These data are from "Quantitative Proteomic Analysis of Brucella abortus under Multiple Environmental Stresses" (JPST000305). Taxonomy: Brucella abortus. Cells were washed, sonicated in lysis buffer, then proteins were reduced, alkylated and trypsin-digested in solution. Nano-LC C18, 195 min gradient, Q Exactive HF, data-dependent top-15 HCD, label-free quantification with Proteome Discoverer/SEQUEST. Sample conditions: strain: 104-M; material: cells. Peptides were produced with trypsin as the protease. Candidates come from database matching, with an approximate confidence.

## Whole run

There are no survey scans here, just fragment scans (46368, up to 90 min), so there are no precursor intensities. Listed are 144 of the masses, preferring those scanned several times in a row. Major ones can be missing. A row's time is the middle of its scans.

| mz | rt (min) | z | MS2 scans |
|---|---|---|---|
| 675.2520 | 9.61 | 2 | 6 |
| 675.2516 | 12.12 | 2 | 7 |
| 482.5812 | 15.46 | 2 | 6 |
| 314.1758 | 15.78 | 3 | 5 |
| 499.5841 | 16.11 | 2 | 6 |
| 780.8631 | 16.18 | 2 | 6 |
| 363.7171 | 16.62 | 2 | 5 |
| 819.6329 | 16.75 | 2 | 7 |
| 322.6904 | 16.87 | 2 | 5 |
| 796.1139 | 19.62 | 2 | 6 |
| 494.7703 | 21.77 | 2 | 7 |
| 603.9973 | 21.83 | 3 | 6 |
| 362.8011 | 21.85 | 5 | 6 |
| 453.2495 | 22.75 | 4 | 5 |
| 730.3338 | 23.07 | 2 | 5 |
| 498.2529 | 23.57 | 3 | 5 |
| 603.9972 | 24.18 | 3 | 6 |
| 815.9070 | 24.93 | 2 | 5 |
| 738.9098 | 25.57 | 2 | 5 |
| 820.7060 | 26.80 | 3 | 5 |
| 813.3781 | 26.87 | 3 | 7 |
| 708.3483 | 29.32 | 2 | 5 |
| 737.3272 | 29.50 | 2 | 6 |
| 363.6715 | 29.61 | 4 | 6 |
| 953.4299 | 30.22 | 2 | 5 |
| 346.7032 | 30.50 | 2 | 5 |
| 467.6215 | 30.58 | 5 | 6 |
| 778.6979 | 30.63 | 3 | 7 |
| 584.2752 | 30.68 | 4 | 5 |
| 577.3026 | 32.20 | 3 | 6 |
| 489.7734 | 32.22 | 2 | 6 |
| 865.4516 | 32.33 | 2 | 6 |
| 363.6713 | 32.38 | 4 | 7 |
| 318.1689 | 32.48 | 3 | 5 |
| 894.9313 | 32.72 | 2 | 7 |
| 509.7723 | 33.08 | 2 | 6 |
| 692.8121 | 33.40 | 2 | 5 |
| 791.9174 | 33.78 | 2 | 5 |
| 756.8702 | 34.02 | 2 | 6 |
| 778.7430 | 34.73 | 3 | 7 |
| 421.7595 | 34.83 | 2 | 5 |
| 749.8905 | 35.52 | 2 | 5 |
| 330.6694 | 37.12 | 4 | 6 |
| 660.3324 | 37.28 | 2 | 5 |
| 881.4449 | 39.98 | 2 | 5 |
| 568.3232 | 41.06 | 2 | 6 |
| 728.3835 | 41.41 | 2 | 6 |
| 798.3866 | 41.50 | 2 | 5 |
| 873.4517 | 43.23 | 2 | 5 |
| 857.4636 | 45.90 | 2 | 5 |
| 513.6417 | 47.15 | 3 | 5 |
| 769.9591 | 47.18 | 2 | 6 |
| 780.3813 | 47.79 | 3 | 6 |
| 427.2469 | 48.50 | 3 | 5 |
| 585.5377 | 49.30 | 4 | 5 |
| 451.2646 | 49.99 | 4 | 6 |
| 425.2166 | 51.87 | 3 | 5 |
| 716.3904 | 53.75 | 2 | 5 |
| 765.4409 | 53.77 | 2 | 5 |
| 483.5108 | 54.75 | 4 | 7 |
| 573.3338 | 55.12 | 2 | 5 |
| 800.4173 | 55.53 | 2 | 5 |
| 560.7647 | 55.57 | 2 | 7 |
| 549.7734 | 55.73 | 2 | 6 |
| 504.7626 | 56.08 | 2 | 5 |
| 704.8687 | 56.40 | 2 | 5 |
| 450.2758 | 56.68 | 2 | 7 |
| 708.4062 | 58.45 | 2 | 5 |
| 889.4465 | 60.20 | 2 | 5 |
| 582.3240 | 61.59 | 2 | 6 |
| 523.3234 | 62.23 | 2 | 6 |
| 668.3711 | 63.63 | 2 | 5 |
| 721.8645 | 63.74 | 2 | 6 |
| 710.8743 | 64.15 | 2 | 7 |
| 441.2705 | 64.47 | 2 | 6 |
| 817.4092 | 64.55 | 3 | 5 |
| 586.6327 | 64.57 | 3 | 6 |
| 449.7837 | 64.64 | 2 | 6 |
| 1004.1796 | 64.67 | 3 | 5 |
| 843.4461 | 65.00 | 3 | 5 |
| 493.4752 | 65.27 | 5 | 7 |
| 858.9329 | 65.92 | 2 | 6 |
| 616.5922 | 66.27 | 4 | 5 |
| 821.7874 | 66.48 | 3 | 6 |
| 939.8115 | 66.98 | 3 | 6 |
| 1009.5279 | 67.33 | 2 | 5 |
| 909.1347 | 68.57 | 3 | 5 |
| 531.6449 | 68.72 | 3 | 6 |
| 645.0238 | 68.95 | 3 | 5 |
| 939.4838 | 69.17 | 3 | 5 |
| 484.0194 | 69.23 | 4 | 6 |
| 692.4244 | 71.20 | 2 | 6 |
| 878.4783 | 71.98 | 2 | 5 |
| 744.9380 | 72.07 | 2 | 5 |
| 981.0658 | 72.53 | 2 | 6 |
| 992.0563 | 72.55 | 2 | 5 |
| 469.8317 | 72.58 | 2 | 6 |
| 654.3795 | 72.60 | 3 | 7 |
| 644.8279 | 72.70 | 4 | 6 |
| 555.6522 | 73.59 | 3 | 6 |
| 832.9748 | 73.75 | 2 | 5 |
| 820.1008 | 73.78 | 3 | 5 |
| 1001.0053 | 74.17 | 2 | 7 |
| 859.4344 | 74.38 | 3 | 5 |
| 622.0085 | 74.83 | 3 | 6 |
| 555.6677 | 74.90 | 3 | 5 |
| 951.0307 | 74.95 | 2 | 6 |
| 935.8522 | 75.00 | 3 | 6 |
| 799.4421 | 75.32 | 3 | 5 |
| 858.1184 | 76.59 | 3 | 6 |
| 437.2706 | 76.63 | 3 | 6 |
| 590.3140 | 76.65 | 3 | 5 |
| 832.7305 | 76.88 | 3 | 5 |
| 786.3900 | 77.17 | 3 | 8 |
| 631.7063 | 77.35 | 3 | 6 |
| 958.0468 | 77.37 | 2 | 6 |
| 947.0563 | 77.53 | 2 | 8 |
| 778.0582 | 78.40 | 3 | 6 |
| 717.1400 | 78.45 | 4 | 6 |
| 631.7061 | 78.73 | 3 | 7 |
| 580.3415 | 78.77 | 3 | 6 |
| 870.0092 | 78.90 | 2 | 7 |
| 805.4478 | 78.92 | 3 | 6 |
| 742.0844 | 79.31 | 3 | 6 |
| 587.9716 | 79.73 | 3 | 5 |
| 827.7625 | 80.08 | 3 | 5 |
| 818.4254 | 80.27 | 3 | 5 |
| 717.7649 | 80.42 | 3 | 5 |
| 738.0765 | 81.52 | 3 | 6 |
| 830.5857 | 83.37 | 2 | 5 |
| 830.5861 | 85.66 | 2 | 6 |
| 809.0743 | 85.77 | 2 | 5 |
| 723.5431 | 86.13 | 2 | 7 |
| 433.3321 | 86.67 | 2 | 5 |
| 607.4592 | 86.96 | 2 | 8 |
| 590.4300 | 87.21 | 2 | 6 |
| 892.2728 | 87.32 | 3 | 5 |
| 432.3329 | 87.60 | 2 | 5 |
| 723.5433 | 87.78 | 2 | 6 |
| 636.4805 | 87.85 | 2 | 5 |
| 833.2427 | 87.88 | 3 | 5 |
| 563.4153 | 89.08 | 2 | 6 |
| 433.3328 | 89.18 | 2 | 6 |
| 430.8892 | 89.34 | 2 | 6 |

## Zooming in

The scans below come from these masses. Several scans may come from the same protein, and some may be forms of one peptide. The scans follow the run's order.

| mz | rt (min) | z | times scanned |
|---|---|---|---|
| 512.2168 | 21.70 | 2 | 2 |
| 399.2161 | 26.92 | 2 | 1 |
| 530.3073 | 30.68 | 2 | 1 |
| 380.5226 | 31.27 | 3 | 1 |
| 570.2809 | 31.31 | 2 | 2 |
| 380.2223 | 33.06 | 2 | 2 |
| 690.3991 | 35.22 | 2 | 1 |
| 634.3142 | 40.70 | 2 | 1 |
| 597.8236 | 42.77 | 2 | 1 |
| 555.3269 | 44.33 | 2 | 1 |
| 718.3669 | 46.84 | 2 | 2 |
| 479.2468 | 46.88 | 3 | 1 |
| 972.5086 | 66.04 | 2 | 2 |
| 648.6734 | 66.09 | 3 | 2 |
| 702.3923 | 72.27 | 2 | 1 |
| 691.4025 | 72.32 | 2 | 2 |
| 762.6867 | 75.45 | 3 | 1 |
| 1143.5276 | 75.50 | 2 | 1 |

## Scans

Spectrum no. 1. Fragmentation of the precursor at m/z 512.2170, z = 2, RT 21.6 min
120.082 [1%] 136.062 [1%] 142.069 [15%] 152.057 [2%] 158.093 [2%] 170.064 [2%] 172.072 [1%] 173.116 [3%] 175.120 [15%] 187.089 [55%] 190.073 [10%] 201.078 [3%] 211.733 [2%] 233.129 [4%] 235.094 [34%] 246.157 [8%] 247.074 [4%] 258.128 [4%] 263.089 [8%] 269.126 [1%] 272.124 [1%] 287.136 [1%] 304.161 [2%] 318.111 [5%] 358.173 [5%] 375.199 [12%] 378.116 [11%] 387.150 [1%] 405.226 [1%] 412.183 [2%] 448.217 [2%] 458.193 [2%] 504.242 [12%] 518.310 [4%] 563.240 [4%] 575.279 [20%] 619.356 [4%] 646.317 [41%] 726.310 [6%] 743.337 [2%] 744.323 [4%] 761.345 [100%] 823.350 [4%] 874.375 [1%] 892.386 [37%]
Proposed sequence: MMDAAEAER - 0.99
Source protein: enoyl-CoA hydratase (BruAb1_2157, Q57A82)
Assigned peaks: 158.09: y1-NH3 | 175.12: y1 | 235.09: a2 | 247.07: int. MD | 263.09: b2 | 272.12: int. AAE | 287.14: y2-NH3 | 304.16: y2 | 318.11: int. MDA | 358.17: y3-NH3 | 375.20: y3 | 378.12: b3 | 387.15: int. DAAE | 504.24: y4 | 575.28: y5 | 646.32: y6 | 743.34: y7-H2O | 744.32: y7-NH3 | 761.35: y7 | 874.38: y8-H2O | 892.39: y8

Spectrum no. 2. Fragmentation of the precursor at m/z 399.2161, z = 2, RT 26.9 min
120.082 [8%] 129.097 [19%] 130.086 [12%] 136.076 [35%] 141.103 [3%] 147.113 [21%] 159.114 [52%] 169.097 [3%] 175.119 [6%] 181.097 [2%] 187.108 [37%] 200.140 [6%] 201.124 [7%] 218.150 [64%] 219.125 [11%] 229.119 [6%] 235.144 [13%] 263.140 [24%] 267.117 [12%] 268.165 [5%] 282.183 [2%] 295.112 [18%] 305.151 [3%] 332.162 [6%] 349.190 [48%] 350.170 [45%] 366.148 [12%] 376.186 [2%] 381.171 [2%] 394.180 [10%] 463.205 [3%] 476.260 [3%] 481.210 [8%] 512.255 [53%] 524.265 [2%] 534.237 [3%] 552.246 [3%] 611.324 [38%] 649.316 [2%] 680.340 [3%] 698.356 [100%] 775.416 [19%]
Proposed sequence: VSVYMAK - 0.99
Source protein: enoyl-CoA hydratase (BruAb1_2157, Q57A82)
Assigned peaks: 130.09: y1-NH3 | 136.08: immonium Y | 147.11: y1 | 159.11: a2 | 169.10: b2-H2O | 187.11: b2 | 200.14: y2-H2O | 201.12: y2-NH3 | 218.15: y2 | 235.14: int. VY-CO | 263.14: int. VY | 267.12: int. YM-CO | 268.17: b3-H2O | 295.11: int. YM | 332.16: y3-NH3 | 349.19: y3 | 350.17: int. SVY | 366.15: int. YMA | 394.18: int. VYM | 481.21: int. SVYM | 512.26: y4 | 611.32: y5 | 680.34: y6-H2O | 698.36: y6

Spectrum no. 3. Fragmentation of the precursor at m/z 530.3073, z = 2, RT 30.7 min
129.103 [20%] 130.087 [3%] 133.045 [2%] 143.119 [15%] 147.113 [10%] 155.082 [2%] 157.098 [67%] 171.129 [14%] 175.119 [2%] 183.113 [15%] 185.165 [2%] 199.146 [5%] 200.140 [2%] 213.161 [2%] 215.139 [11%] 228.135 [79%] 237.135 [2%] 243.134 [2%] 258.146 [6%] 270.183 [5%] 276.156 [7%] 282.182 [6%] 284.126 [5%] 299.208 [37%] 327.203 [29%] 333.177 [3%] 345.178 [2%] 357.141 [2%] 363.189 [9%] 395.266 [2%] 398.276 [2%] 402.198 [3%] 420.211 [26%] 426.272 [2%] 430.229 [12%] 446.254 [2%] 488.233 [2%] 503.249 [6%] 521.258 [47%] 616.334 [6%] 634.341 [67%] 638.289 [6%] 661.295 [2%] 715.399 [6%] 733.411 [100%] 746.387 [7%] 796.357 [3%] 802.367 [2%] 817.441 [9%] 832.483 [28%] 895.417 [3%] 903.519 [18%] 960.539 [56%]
Proposed sequence: VGAVVLTGSEK - 0.99
Source protein: enoyl-CoA hydratase (BruAb1_2157, Q57A82)
Assigned peaks: 129.10: a2 | 130.09: y1-NH3 | 147.11: y1 | 157.10: b2 | 185.17: int. VL-CO | 199.15: int. VV | 200.14: a3 | 213.16: int. VL | 215.14: int. LT | 228.14: b3 | 258.15: y2-H2O | 270.18: int. AVV | 276.16: y2 | 299.21: a4 | 327.20: b4 | 345.18: y3-H2O | 363.19: y3 | 398.28: a5 | 402.20: y4-H2O | 420.21: y4 | 426.27: b5 | 503.25: y5-H2O | 521.26: y5 | 616.33: y6-H2O | 634.34: y6 | 715.40: y7-H2O | 733.41: y7 | 832.48: y8 | 903.52: y9 | 960.54: y10

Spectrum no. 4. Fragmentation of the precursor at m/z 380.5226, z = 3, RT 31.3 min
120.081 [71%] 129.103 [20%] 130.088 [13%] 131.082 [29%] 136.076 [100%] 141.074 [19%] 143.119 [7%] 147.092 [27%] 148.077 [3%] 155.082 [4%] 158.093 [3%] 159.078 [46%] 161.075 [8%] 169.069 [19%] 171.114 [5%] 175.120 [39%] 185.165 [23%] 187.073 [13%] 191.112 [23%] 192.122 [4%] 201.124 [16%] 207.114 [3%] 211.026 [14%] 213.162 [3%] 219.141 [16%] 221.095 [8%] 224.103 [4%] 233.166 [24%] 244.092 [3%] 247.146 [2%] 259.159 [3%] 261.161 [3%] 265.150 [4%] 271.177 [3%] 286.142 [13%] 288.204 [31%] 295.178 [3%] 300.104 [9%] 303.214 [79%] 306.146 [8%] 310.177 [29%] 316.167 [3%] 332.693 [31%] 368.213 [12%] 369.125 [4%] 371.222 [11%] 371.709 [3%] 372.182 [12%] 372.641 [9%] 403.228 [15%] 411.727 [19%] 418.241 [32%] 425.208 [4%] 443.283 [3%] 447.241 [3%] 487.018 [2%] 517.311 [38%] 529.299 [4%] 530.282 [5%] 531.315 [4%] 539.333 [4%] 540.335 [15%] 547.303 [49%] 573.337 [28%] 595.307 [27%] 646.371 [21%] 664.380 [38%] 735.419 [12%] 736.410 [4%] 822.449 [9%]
Proposed sequence: EGMSAFVDKR - 0.99
Source protein: enoyl-CoA hydratase (BruAb1_2157, Q57A82)
Assigned peaks: 120.08: immonium F | 158.09: y1-NH3 | 159.08: a2 | 175.12: y1 | 187.07: b2 | 247.15: int. FV | 259.16: y4^2 | 300.10: b3-H2O | 303.21: y2 | 306.15: int. SAF | 332.69: y5^2 | 368.21: y6^2 | 411.73: y7^2 | 418.24: y3 | 517.31: y4 | 646.37: y5-H2O | 664.38: y5 | 735.42: y6 | 822.45: y7

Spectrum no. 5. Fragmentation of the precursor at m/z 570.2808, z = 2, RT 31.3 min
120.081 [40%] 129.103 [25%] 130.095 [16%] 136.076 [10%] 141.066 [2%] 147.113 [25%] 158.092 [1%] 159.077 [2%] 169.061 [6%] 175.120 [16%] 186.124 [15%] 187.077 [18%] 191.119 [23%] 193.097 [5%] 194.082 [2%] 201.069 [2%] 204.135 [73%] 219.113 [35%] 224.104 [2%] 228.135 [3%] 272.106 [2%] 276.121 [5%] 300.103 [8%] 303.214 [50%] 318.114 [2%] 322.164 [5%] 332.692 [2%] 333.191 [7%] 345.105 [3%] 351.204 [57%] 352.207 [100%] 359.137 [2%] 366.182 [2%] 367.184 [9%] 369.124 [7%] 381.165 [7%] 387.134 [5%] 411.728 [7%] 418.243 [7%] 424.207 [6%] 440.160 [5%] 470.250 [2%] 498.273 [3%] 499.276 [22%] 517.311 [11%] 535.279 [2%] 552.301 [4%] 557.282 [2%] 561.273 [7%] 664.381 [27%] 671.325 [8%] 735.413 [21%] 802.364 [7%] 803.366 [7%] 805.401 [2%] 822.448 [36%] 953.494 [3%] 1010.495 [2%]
Same neutral mass as scan 4, at another charge and at about the same time. The peaks in common include that scan's y2, y3, y4, y5, y5^2, y6, y7 and y7^2.
Proposed sequence: EGMSAFVDKR - 0.99
Source protein: enoyl-CoA hydratase (BruAb1_2157, Q57A82)
Assigned peaks: 120.08: immonium F | 158.09: y1-NH3 | 159.08: a2 | 169.06: b2-H2O | 175.12: y1 | 300.10: b3-H2O | 303.21: y2 | 318.11: b3 | 332.69: y5^2 | 387.13: b4-H2O | 411.73: y7^2 | 418.24: y3 | 517.31: y4 | 561.27: precursor-H2O^2 | 664.38: y5 | 735.41: y6 | 822.45: y7 | 953.49: y8 | 1010.50: y9

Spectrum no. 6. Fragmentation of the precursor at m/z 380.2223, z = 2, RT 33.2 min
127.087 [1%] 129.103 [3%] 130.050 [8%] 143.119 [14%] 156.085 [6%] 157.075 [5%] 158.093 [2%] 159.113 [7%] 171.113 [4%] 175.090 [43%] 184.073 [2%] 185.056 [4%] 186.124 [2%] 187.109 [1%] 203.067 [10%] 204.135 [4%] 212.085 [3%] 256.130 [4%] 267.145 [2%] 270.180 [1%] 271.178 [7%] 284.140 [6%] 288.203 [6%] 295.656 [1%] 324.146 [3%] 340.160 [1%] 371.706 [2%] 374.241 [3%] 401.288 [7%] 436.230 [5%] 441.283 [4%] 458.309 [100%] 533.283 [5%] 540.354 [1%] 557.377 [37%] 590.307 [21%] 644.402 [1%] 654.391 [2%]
Proposed sequence: DSVGLIR - 0.99
Source protein: enoyl-CoA hydratase (BruAb1_2157, Q57A82)
Assigned peaks: 143.12: int. GL-CO | 158.09: y1-NH3 | 159.11: int. SV-CO | 171.11: int. GL | 185.06: b2-H2O | 187.11: int. SV | 203.07: b2 | 270.18: int. VGL | 271.18: y2-NH3 | 288.20: y2 | 371.71: precursor-NH3^2 | 401.29: y3 | 441.28: y4-NH3 | 458.31: y4 | 540.35: y5-NH3 | 557.38: y5

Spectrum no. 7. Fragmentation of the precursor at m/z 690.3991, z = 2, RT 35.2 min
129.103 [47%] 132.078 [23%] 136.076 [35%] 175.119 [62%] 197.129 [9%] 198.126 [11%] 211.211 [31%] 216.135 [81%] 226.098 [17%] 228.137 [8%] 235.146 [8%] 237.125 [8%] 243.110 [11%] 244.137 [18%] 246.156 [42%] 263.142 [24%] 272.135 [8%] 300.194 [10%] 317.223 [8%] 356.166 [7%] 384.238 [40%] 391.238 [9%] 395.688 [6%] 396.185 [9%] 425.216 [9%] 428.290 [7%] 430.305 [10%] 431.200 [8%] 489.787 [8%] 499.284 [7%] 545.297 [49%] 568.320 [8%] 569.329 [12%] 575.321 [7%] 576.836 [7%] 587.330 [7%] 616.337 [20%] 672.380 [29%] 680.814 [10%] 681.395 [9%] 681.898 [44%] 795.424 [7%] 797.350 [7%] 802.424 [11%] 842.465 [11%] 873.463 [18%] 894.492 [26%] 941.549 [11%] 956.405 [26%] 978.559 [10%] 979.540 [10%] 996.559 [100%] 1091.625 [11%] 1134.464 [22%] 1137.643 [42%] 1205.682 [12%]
Proposed sequence: LNRPQALNALNR - 0.99
Source protein: enoyl-CoA hydratase (BruAb1_2157, Q57A82)
Assigned peaks: 175.12: y1 | 228.14: b2 | 272.14: y2-NH3 | 384.24: b3 | 489.79: b9^2 | 568.32: y10-NH3^2 | 576.84: y10^2 | 587.33: y5 | 681.40: precursor-H2O^2 | 681.90: precursor-NH3^2 | 978.56: b9 | 979.54: y9-NH3 | 996.56: y9 | 1091.63: b10 | 1205.68: b11

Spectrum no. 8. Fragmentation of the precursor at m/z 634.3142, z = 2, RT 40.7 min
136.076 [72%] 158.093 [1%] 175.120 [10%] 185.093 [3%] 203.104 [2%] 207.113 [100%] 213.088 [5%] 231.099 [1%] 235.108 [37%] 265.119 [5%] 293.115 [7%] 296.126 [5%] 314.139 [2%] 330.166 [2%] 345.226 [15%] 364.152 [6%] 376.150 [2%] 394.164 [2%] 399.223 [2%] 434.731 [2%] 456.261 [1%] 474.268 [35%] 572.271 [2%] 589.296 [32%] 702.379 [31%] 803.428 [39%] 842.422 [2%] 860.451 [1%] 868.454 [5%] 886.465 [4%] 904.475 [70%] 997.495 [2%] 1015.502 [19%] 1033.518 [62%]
Proposed sequence: AYETTLDEGLR - 0.99
Source protein: enoyl-CoA hydratase (BruAb1_2157, Q57A82)
Assigned peaks: 136.08: immonium Y | 158.09: y1-NH3 | 175.12: y1 | 185.09: int. TT-H2O | 203.10: int. TT | 207.11: a2 | 213.09: int. ET-H2O | 231.10: int. ET | 235.11: b2 | 265.12: int. YE-CO | 293.12: int. YE | 330.17: int. TLD | 345.23: y3 | 364.15: b3 | 376.15: int. YET-H2O | 394.16: int. YET | 456.26: y4-H2O | 474.27: y4 | 572.27: y5-NH3 | 589.30: y5 | 702.38: y6 | 803.43: y7 | 886.47: y8-H2O | 904.48: y8 | 1015.50: y9-H2O | 1033.52: y9

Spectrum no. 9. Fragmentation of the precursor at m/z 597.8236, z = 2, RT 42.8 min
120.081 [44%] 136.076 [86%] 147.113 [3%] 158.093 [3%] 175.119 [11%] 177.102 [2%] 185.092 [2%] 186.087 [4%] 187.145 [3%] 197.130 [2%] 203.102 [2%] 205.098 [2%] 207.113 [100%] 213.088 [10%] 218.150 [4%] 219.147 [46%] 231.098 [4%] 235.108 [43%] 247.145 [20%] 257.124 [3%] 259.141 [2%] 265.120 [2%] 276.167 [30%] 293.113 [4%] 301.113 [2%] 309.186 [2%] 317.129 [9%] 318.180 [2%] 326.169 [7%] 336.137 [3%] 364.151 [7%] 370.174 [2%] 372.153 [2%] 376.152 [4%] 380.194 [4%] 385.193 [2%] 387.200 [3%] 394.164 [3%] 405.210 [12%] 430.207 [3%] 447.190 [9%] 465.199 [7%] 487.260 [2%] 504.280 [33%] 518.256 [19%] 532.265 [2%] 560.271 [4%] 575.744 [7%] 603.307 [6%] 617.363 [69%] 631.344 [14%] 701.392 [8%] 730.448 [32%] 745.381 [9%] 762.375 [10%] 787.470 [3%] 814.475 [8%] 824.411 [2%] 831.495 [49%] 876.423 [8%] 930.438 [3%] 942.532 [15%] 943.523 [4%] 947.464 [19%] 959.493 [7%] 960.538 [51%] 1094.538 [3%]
Proposed sequence: AYETIIVETR - 0.99
Source protein: enoyl-CoA hydratase (BruAb1_2157, Q57A82)
Assigned peaks: 136.08: immonium Y | 158.09: y1-NH3 | 175.12: y1 | 203.10: int. ET-CO | 207.11: a2 | 213.09: int. ET-H2O | 231.10: int. ET | 235.11: b2 | 259.14: y2-NH3 | 265.12: int. YE-CO | 276.17: y2 | 293.11: int. YE | 309.19: y5^2 | 364.15: b3 | 376.15: int. YET-H2O | 387.20: y3-H2O | 394.16: int. YET | 405.21: y3 | 447.19: b4-H2O | 465.20: b4 | 504.28: y4 | 560.27: b5-H2O | 617.36: y5 | 730.45: y6 | 814.48: y7-NH3 | 831.50: y7 | 942.53: y8-H2O | 960.54: y8
Probable co-eluting peptide: VFANMIANDAK, 2+, precursor 597.30. Ions: 147.11: y1 | 218.15: y2 | 247.15: b2 | 318.18: b3 | 518.26: y5 | 631.34: y6 | 876.42: y8 | 947.46: y9 | 1094.54: y10

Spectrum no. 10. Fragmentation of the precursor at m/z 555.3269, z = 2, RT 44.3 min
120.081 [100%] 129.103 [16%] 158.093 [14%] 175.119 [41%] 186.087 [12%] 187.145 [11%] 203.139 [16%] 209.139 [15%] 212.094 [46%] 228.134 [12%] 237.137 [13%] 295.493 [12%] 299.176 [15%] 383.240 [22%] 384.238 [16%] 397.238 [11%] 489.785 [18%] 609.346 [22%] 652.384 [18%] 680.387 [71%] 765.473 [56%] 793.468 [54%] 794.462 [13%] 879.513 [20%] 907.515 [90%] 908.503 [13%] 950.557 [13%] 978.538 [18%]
Relative to scan 7, this peptide measures about 270.14 Da lighter. The peaks in common include that scan's b2, b3, b9 and b9^2.
Proposed sequence: LNRPQALNAL - 0.99
Source protein: enoyl-CoA hydratase (BruAb1_2157, Q57A82)
Assigned peaks: 158.09: int. NA-CO | 186.09: int. NA | 203.14: y2 | 228.13: b2 | 384.24: b3 | 397.24: b7^2 | 489.79: b9^2 | 609.35: b5 | 680.39: b6 | 765.47: a7 | 793.47: b7 | 879.51: a8 | 907.52: b8 | 950.56: a9 | 978.54: b9

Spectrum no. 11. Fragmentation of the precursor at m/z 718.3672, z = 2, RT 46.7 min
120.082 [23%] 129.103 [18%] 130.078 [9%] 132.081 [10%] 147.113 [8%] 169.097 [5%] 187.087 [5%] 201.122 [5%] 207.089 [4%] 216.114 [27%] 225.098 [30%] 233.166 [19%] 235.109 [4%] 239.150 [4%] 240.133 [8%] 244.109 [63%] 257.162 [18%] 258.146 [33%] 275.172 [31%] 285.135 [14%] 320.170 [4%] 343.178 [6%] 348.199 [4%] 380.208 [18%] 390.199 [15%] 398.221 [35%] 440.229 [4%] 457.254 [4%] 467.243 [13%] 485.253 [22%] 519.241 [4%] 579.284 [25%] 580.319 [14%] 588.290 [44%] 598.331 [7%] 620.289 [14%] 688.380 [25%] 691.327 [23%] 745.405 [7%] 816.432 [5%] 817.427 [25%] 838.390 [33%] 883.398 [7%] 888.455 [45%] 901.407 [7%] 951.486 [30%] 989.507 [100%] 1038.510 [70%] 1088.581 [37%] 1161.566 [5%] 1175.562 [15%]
Proposed sequence: LFHSLFATEDQK - 0.99
Source protein: enoyl-CoA hydratase (BruAb1_2157, Q57A82)
Assigned peaks: 120.08: immonium F | 129.10: y1-H2O | 147.11: y1 | 201.12: int. SL | 207.09: int. HS-H2O | 225.10: int. HS | 233.17: a2 | 257.16: y2-H2O | 258.15: y2-NH3 | 275.17: y2 | 285.14: int. FH | 380.21: b3-H2O | 390.20: y3 | 398.22: b3 | 457.25: a4 | 467.24: b4-H2O | 485.25: b4 | 519.24: y4 | 579.28: y10-H2O^2 | 580.32: b5-H2O | 588.29: y10^2 | 598.33: b5 | 620.29: y5 | 691.33: y6 | 745.41: b6 | 816.43: b7 | 838.39: y7 | 951.49: y8 | 1038.51: y9 | 1161.57: b10 | 1175.56: y10

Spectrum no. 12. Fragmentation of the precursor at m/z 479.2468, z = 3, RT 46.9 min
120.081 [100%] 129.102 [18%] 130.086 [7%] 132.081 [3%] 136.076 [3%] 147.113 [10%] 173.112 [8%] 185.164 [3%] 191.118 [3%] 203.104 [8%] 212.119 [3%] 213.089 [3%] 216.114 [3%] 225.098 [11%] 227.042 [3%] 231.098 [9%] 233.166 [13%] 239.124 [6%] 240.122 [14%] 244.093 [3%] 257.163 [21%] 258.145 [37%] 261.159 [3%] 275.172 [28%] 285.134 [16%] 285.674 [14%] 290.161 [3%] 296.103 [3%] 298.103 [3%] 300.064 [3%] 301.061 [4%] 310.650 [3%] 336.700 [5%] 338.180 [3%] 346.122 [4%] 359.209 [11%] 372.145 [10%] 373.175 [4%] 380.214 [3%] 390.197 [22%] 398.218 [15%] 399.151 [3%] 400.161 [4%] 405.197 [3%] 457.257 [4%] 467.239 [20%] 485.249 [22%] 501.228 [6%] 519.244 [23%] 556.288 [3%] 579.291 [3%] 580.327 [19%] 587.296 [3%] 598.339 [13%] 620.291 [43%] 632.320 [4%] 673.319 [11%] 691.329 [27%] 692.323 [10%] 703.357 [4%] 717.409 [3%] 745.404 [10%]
The same neutral mass as scan 11, in a different charge state and at about the same time. Shared peaks include scan 11's b5, b6, y1, y2, y3, y4, y5 and y6.
Proposed sequence: LFHSLFATEDQK - 0.99
Source protein: enoyl-CoA hydratase (BruAb1_2157, Q57A82)
Assigned peaks: 120.08: immonium F | 129.10: y1-H2O | 130.09: y1-NH3 | 147.11: y1 | 203.10: int. TE-CO | 213.09: int. TE-H2O | 225.10: int. HS | 231.10: int. TE | 233.17: a2 | 244.09: int. DQ | 257.16: y2-H2O | 258.15: y2-NH3 | 261.16: b2 | 275.17: y2 | 285.13: int. FH | 310.65: y5^2 | 338.18: int. HSL | 346.12: int. TED | 373.18: y3-NH3 | 380.21: b3-H2O | 390.20: y3 | 398.22: b3 | 457.26: a4 | 467.24: b4-H2O | 485.25: b4 | 501.23: y4-H2O | 519.24: y4 | 579.29: y10-H2O^2 | 580.33: b5-H2O | 598.34: b5 | 620.29: y5 | 673.32: y6-H2O | 691.33: y6 | 717.41: a6 | 745.40: b6

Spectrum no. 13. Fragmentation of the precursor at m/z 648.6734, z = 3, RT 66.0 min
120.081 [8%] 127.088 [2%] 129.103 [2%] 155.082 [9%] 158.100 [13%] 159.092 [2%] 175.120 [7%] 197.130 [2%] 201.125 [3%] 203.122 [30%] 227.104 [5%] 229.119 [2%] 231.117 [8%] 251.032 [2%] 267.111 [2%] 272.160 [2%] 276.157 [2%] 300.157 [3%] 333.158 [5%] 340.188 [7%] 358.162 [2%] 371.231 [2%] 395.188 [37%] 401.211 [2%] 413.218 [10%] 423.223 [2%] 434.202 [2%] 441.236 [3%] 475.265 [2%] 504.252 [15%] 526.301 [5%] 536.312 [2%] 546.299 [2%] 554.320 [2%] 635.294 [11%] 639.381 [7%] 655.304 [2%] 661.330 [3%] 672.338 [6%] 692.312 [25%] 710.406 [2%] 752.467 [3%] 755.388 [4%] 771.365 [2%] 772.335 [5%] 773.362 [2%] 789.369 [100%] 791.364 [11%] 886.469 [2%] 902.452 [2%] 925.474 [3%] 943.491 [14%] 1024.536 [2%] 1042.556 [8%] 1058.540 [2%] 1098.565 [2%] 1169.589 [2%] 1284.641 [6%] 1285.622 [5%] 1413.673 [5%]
Proposed sequence: FGQPEITLGVIPGMGGSQR - 0.99
Source protein: enoyl-CoA hydratase (BruAb1_2157, Q57A82)
Assigned peaks: 120.08: immonium F | 127.09: int. PG-CO | 155.08: int. PG | 175.12: y1 | 227.10: int. PE | 272.16: int. TLG | 333.16: b3 | 340.19: int. PEI | 371.23: int. TLGV | 395.19: y8^2 | 441.24: int. PEIT | 504.25: y5 | 554.32: int. PEITL | 635.29: y6 | 655.30: b6-NH3 | 672.34: b6 | 692.31: y7 | 771.37: y8-H2O | 772.34: y8-NH3 | 789.37: y8 | 886.47: b8 | 902.45: y9 | 925.47: b9-H2O | 943.49: b9 | 1042.56: b10 | 1058.54: y11

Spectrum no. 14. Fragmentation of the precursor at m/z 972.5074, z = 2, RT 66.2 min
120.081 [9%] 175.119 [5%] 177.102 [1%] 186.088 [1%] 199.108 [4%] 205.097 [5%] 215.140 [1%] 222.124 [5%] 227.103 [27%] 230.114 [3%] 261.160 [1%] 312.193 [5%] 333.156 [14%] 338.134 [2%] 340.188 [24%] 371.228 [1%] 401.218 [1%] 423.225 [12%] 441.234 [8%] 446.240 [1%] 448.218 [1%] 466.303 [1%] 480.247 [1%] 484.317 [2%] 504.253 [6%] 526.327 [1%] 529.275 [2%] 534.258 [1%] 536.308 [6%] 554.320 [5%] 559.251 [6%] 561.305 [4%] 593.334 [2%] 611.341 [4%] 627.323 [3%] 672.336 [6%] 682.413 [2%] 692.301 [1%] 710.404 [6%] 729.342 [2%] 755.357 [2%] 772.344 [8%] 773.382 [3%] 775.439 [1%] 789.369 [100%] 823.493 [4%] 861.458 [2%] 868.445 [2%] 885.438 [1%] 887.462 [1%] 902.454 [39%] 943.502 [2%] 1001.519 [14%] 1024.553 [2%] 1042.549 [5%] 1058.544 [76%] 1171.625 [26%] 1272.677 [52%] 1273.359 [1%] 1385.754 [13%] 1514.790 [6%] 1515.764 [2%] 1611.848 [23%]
Same neutral mass as scan 13, at another charge and at about the same time. Recurring here: scan 13's b3, b6, b10, y1, y5, y8, y9 and y11.
Proposed sequence: FGQPEITLGVIPGMGGSQR - 0.99
Source protein: enoyl-CoA hydratase (BruAb1_2157, Q57A82)
Assigned peaks: 120.08: immonium F | 175.12: y1 | 177.10: a2 | 186.09: int. GQ | 199.11: int. PE-CO | 205.10: b2 | 215.14: int. IT | 227.10: int. PE | 333.16: b3 | 340.19: int. PEI | 371.23: int. TLGV | 441.23: int. PEIT | 504.25: y5 | 554.32: int. PEITL | 559.25: b5 | 611.34: int. PEITLG | 672.34: b6 | 772.34: y8-NH3 | 773.38: b7 | 789.37: y8 | 861.46: y17-H2O^2 | 902.45: y9 | 1001.52: y10 | 1024.55: b10-H2O | 1042.55: b10 | 1058.54: y11 | 1171.63: y12 | 1272.68: y13 | 1385.75: y14 | 1514.79: y15 | 1611.85: y16

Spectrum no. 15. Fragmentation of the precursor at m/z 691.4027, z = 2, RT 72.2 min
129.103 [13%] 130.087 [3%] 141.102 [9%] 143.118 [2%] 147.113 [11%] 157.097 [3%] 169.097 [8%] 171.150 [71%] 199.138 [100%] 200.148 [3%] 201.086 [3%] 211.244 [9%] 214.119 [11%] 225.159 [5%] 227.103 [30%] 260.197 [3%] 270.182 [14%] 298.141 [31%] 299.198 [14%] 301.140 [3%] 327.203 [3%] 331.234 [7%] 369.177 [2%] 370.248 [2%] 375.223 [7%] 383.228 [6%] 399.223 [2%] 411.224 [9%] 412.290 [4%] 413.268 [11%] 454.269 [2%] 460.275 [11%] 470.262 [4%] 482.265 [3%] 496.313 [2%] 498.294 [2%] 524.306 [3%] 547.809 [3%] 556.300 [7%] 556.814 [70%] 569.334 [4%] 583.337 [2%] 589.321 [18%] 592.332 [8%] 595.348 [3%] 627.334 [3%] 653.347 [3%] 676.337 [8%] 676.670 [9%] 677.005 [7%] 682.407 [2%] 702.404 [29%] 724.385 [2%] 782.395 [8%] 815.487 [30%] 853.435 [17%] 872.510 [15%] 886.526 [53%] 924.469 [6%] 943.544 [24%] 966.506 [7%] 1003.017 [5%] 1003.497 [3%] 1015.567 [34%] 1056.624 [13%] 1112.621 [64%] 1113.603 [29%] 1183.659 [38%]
Proposed sequence: VVAPEALLEEALK - 0.99
Source protein: enoyl-CoA hydratase (BruAb1_2157, Q57A82)
Assigned peaks: 129.10: y1-H2O | 130.09: y1-NH3 | 141.10: int. AP-CO | 147.11: y1 | 169.10: int. AP | 171.15: a2 | 201.09: int. EA | 227.10: int. PE | 260.20: y2 | 270.18: b3 | 298.14: int. APE | 331.23: y3 | 369.18: int. APEA | 411.22: int. PEAL | 460.28: y4 | 524.31: int. PEALL | 547.81: y10-H2O^2 | 556.81: y10^2 | 589.32: y5 | 592.33: y11^2 | 653.35: int. PEALLE | 702.40: y6 | 815.49: y7 | 886.53: y8 | 1015.57: y9 | 1112.62: y10 | 1183.66: y11
Probable co-eluting peptide: GVGLIAGVELVIDK, 2+, precursor 691.92. Ions: 157.10: b2 | 214.12: b3 | 327.20: b4 | 375.22: y3 | 872.51: y8 | 943.54: y9

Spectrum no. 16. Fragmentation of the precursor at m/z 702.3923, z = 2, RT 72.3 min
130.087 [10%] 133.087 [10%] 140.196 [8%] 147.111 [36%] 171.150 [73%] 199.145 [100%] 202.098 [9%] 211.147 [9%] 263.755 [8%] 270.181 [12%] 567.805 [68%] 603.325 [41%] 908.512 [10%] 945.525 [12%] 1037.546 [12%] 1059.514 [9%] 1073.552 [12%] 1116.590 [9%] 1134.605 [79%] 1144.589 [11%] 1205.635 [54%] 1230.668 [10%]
Against scan 15, the neutral mass is about 21.98 Da heavier. The peaks in common include that scan's b3 and y1. Shifted by that mass, divided by the ion's charge: scan 15's y8 to 908.51, y9 to 1037.55, y10 to 1134.61, y10^2 to 567.81, y11 to 1205.64.
Proposed sequence: VVAPEALLEEALK, carrying a sodium ion in place of a proton (+21.982 Da) at an undetermined site - 0.90
Source protein: enoyl-CoA hydratase (BruAb1_2157, Q57A82)
Assigned peaks: 130.09: y1-NH3 | 147.11: y1 | 171.15: a2 | 199.15: b2 | 270.18: b3 | 567.81: y10^2 | 603.33: y11^2 | 908.51: y8 | 1037.55: y9 | 1073.55: b10 | 1116.59: y10-H2O | 1134.61: y10 | 1144.59: b11 | 1205.64: y11

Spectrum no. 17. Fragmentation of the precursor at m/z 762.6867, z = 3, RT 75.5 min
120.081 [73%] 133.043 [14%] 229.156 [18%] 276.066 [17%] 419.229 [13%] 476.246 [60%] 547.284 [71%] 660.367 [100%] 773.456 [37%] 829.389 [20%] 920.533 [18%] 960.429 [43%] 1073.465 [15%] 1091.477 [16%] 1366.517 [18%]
Proposed sequence: ALGGGC(cam)ELAMMC(cam)DFIIAGSNAK - 0.90
Source protein: enoyl-CoA hydratase (BruAb1_2157, Q57A82)
Assigned peaks: 120.08: immonium F | 133.04: immonium C(cam) | 276.07: int. C(cam)D | 419.23: y4 | 476.25: y5 | 547.28: y6 | 660.37: y7 | 773.46: y8 | 829.39: b9 | 920.53: y9 | 960.43: b10 | 1073.47: b11-H2O | 1091.48: b11 | 1366.52: b13

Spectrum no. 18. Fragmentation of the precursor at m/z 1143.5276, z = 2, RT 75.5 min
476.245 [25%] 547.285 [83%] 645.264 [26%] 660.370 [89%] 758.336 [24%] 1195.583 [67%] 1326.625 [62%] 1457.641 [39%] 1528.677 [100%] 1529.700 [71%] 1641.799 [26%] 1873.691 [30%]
Same neutral mass as scan 17, in a different charge state and at about the same time. The peaks in common include that scan's y5, y6 and y7.
Proposed sequence: ALGGGC(cam)ELAMMC(cam)DFIIAGSNAK - 0.90
Source protein: enoyl-CoA hydratase (BruAb1_2157, Q57A82)
Assigned peaks: 476.25: y5 | 547.29: y6 | 645.26: b7 | 660.37: y7 | 758.34: b8 | 1195.58: y11 | 1326.63: y12 | 1457.64: y13 | 1528.68: y14 | 1641.80: y15

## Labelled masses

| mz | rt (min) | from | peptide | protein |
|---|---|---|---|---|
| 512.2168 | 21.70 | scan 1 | MMDAAEAER | enoyl-CoA hydratase (Q57A82) |
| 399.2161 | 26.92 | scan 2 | VSVYMAK | enoyl-CoA hydratase (Q57A82) |
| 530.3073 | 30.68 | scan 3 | VGAVVLTGSEK | enoyl-CoA hydratase (Q57A82) |
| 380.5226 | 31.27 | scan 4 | EGMSAFVDKR | enoyl-CoA hydratase (Q57A82) |
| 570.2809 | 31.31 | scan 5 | EGMSAFVDKR | enoyl-CoA hydratase (Q57A82) |
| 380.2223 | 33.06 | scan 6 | DSVGLIR | enoyl-CoA hydratase (Q57A82) |
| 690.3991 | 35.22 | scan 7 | LNRPQALNALNR | enoyl-CoA hydratase (Q57A82) |
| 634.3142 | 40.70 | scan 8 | AYETTLDEGLR | enoyl-CoA hydratase (Q57A82) |
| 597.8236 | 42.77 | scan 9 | AYETIIVETR | enoyl-CoA hydratase (Q57A82) |
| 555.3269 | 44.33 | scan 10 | LNRPQALNAL | enoyl-CoA hydratase (Q57A82) |
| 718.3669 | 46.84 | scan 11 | LFHSLFATEDQK | enoyl-CoA hydratase (Q57A82) |
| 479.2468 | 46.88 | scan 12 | LFHSLFATEDQK | enoyl-CoA hydratase (Q57A82) |
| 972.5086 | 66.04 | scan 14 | FGQPEITLGVIPGMGGSQR | enoyl-CoA hydratase (Q57A82) |
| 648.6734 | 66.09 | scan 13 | FGQPEITLGVIPGMGGSQR | enoyl-CoA hydratase (Q57A82) |
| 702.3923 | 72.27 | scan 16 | VVAPEALLEEALK, carrying a sodium ion in place of a proton (+21.982 Da) at an undetermined site | enoyl-CoA hydratase (Q57A82) |
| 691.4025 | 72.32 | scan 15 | VVAPEALLEEALK | enoyl-CoA hydratase (Q57A82) |
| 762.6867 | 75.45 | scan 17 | ALGGGC(cam)ELAMMC(cam)DFIIAGSNAK | enoyl-CoA hydratase (Q57A82) |
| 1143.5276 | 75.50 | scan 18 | ALGGGC(cam)ELAMMC(cam)DFIIAGSNAK | enoyl-CoA hydratase (Q57A82) |

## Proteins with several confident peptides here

- Scans 1, 2, 3, 4, 5, 6, 7, 8, 9, 10, 11, 12, 13, 14, 15, 16, 17 and 18: 13 peptides of enoyl-CoA hydratase (BruAb1_2157, Q57A82). These scans cover residues 2-30, 49-59, 105-145, 164-172, 179-191, 202-208, 214-224 and 229-250 of its 257 residues.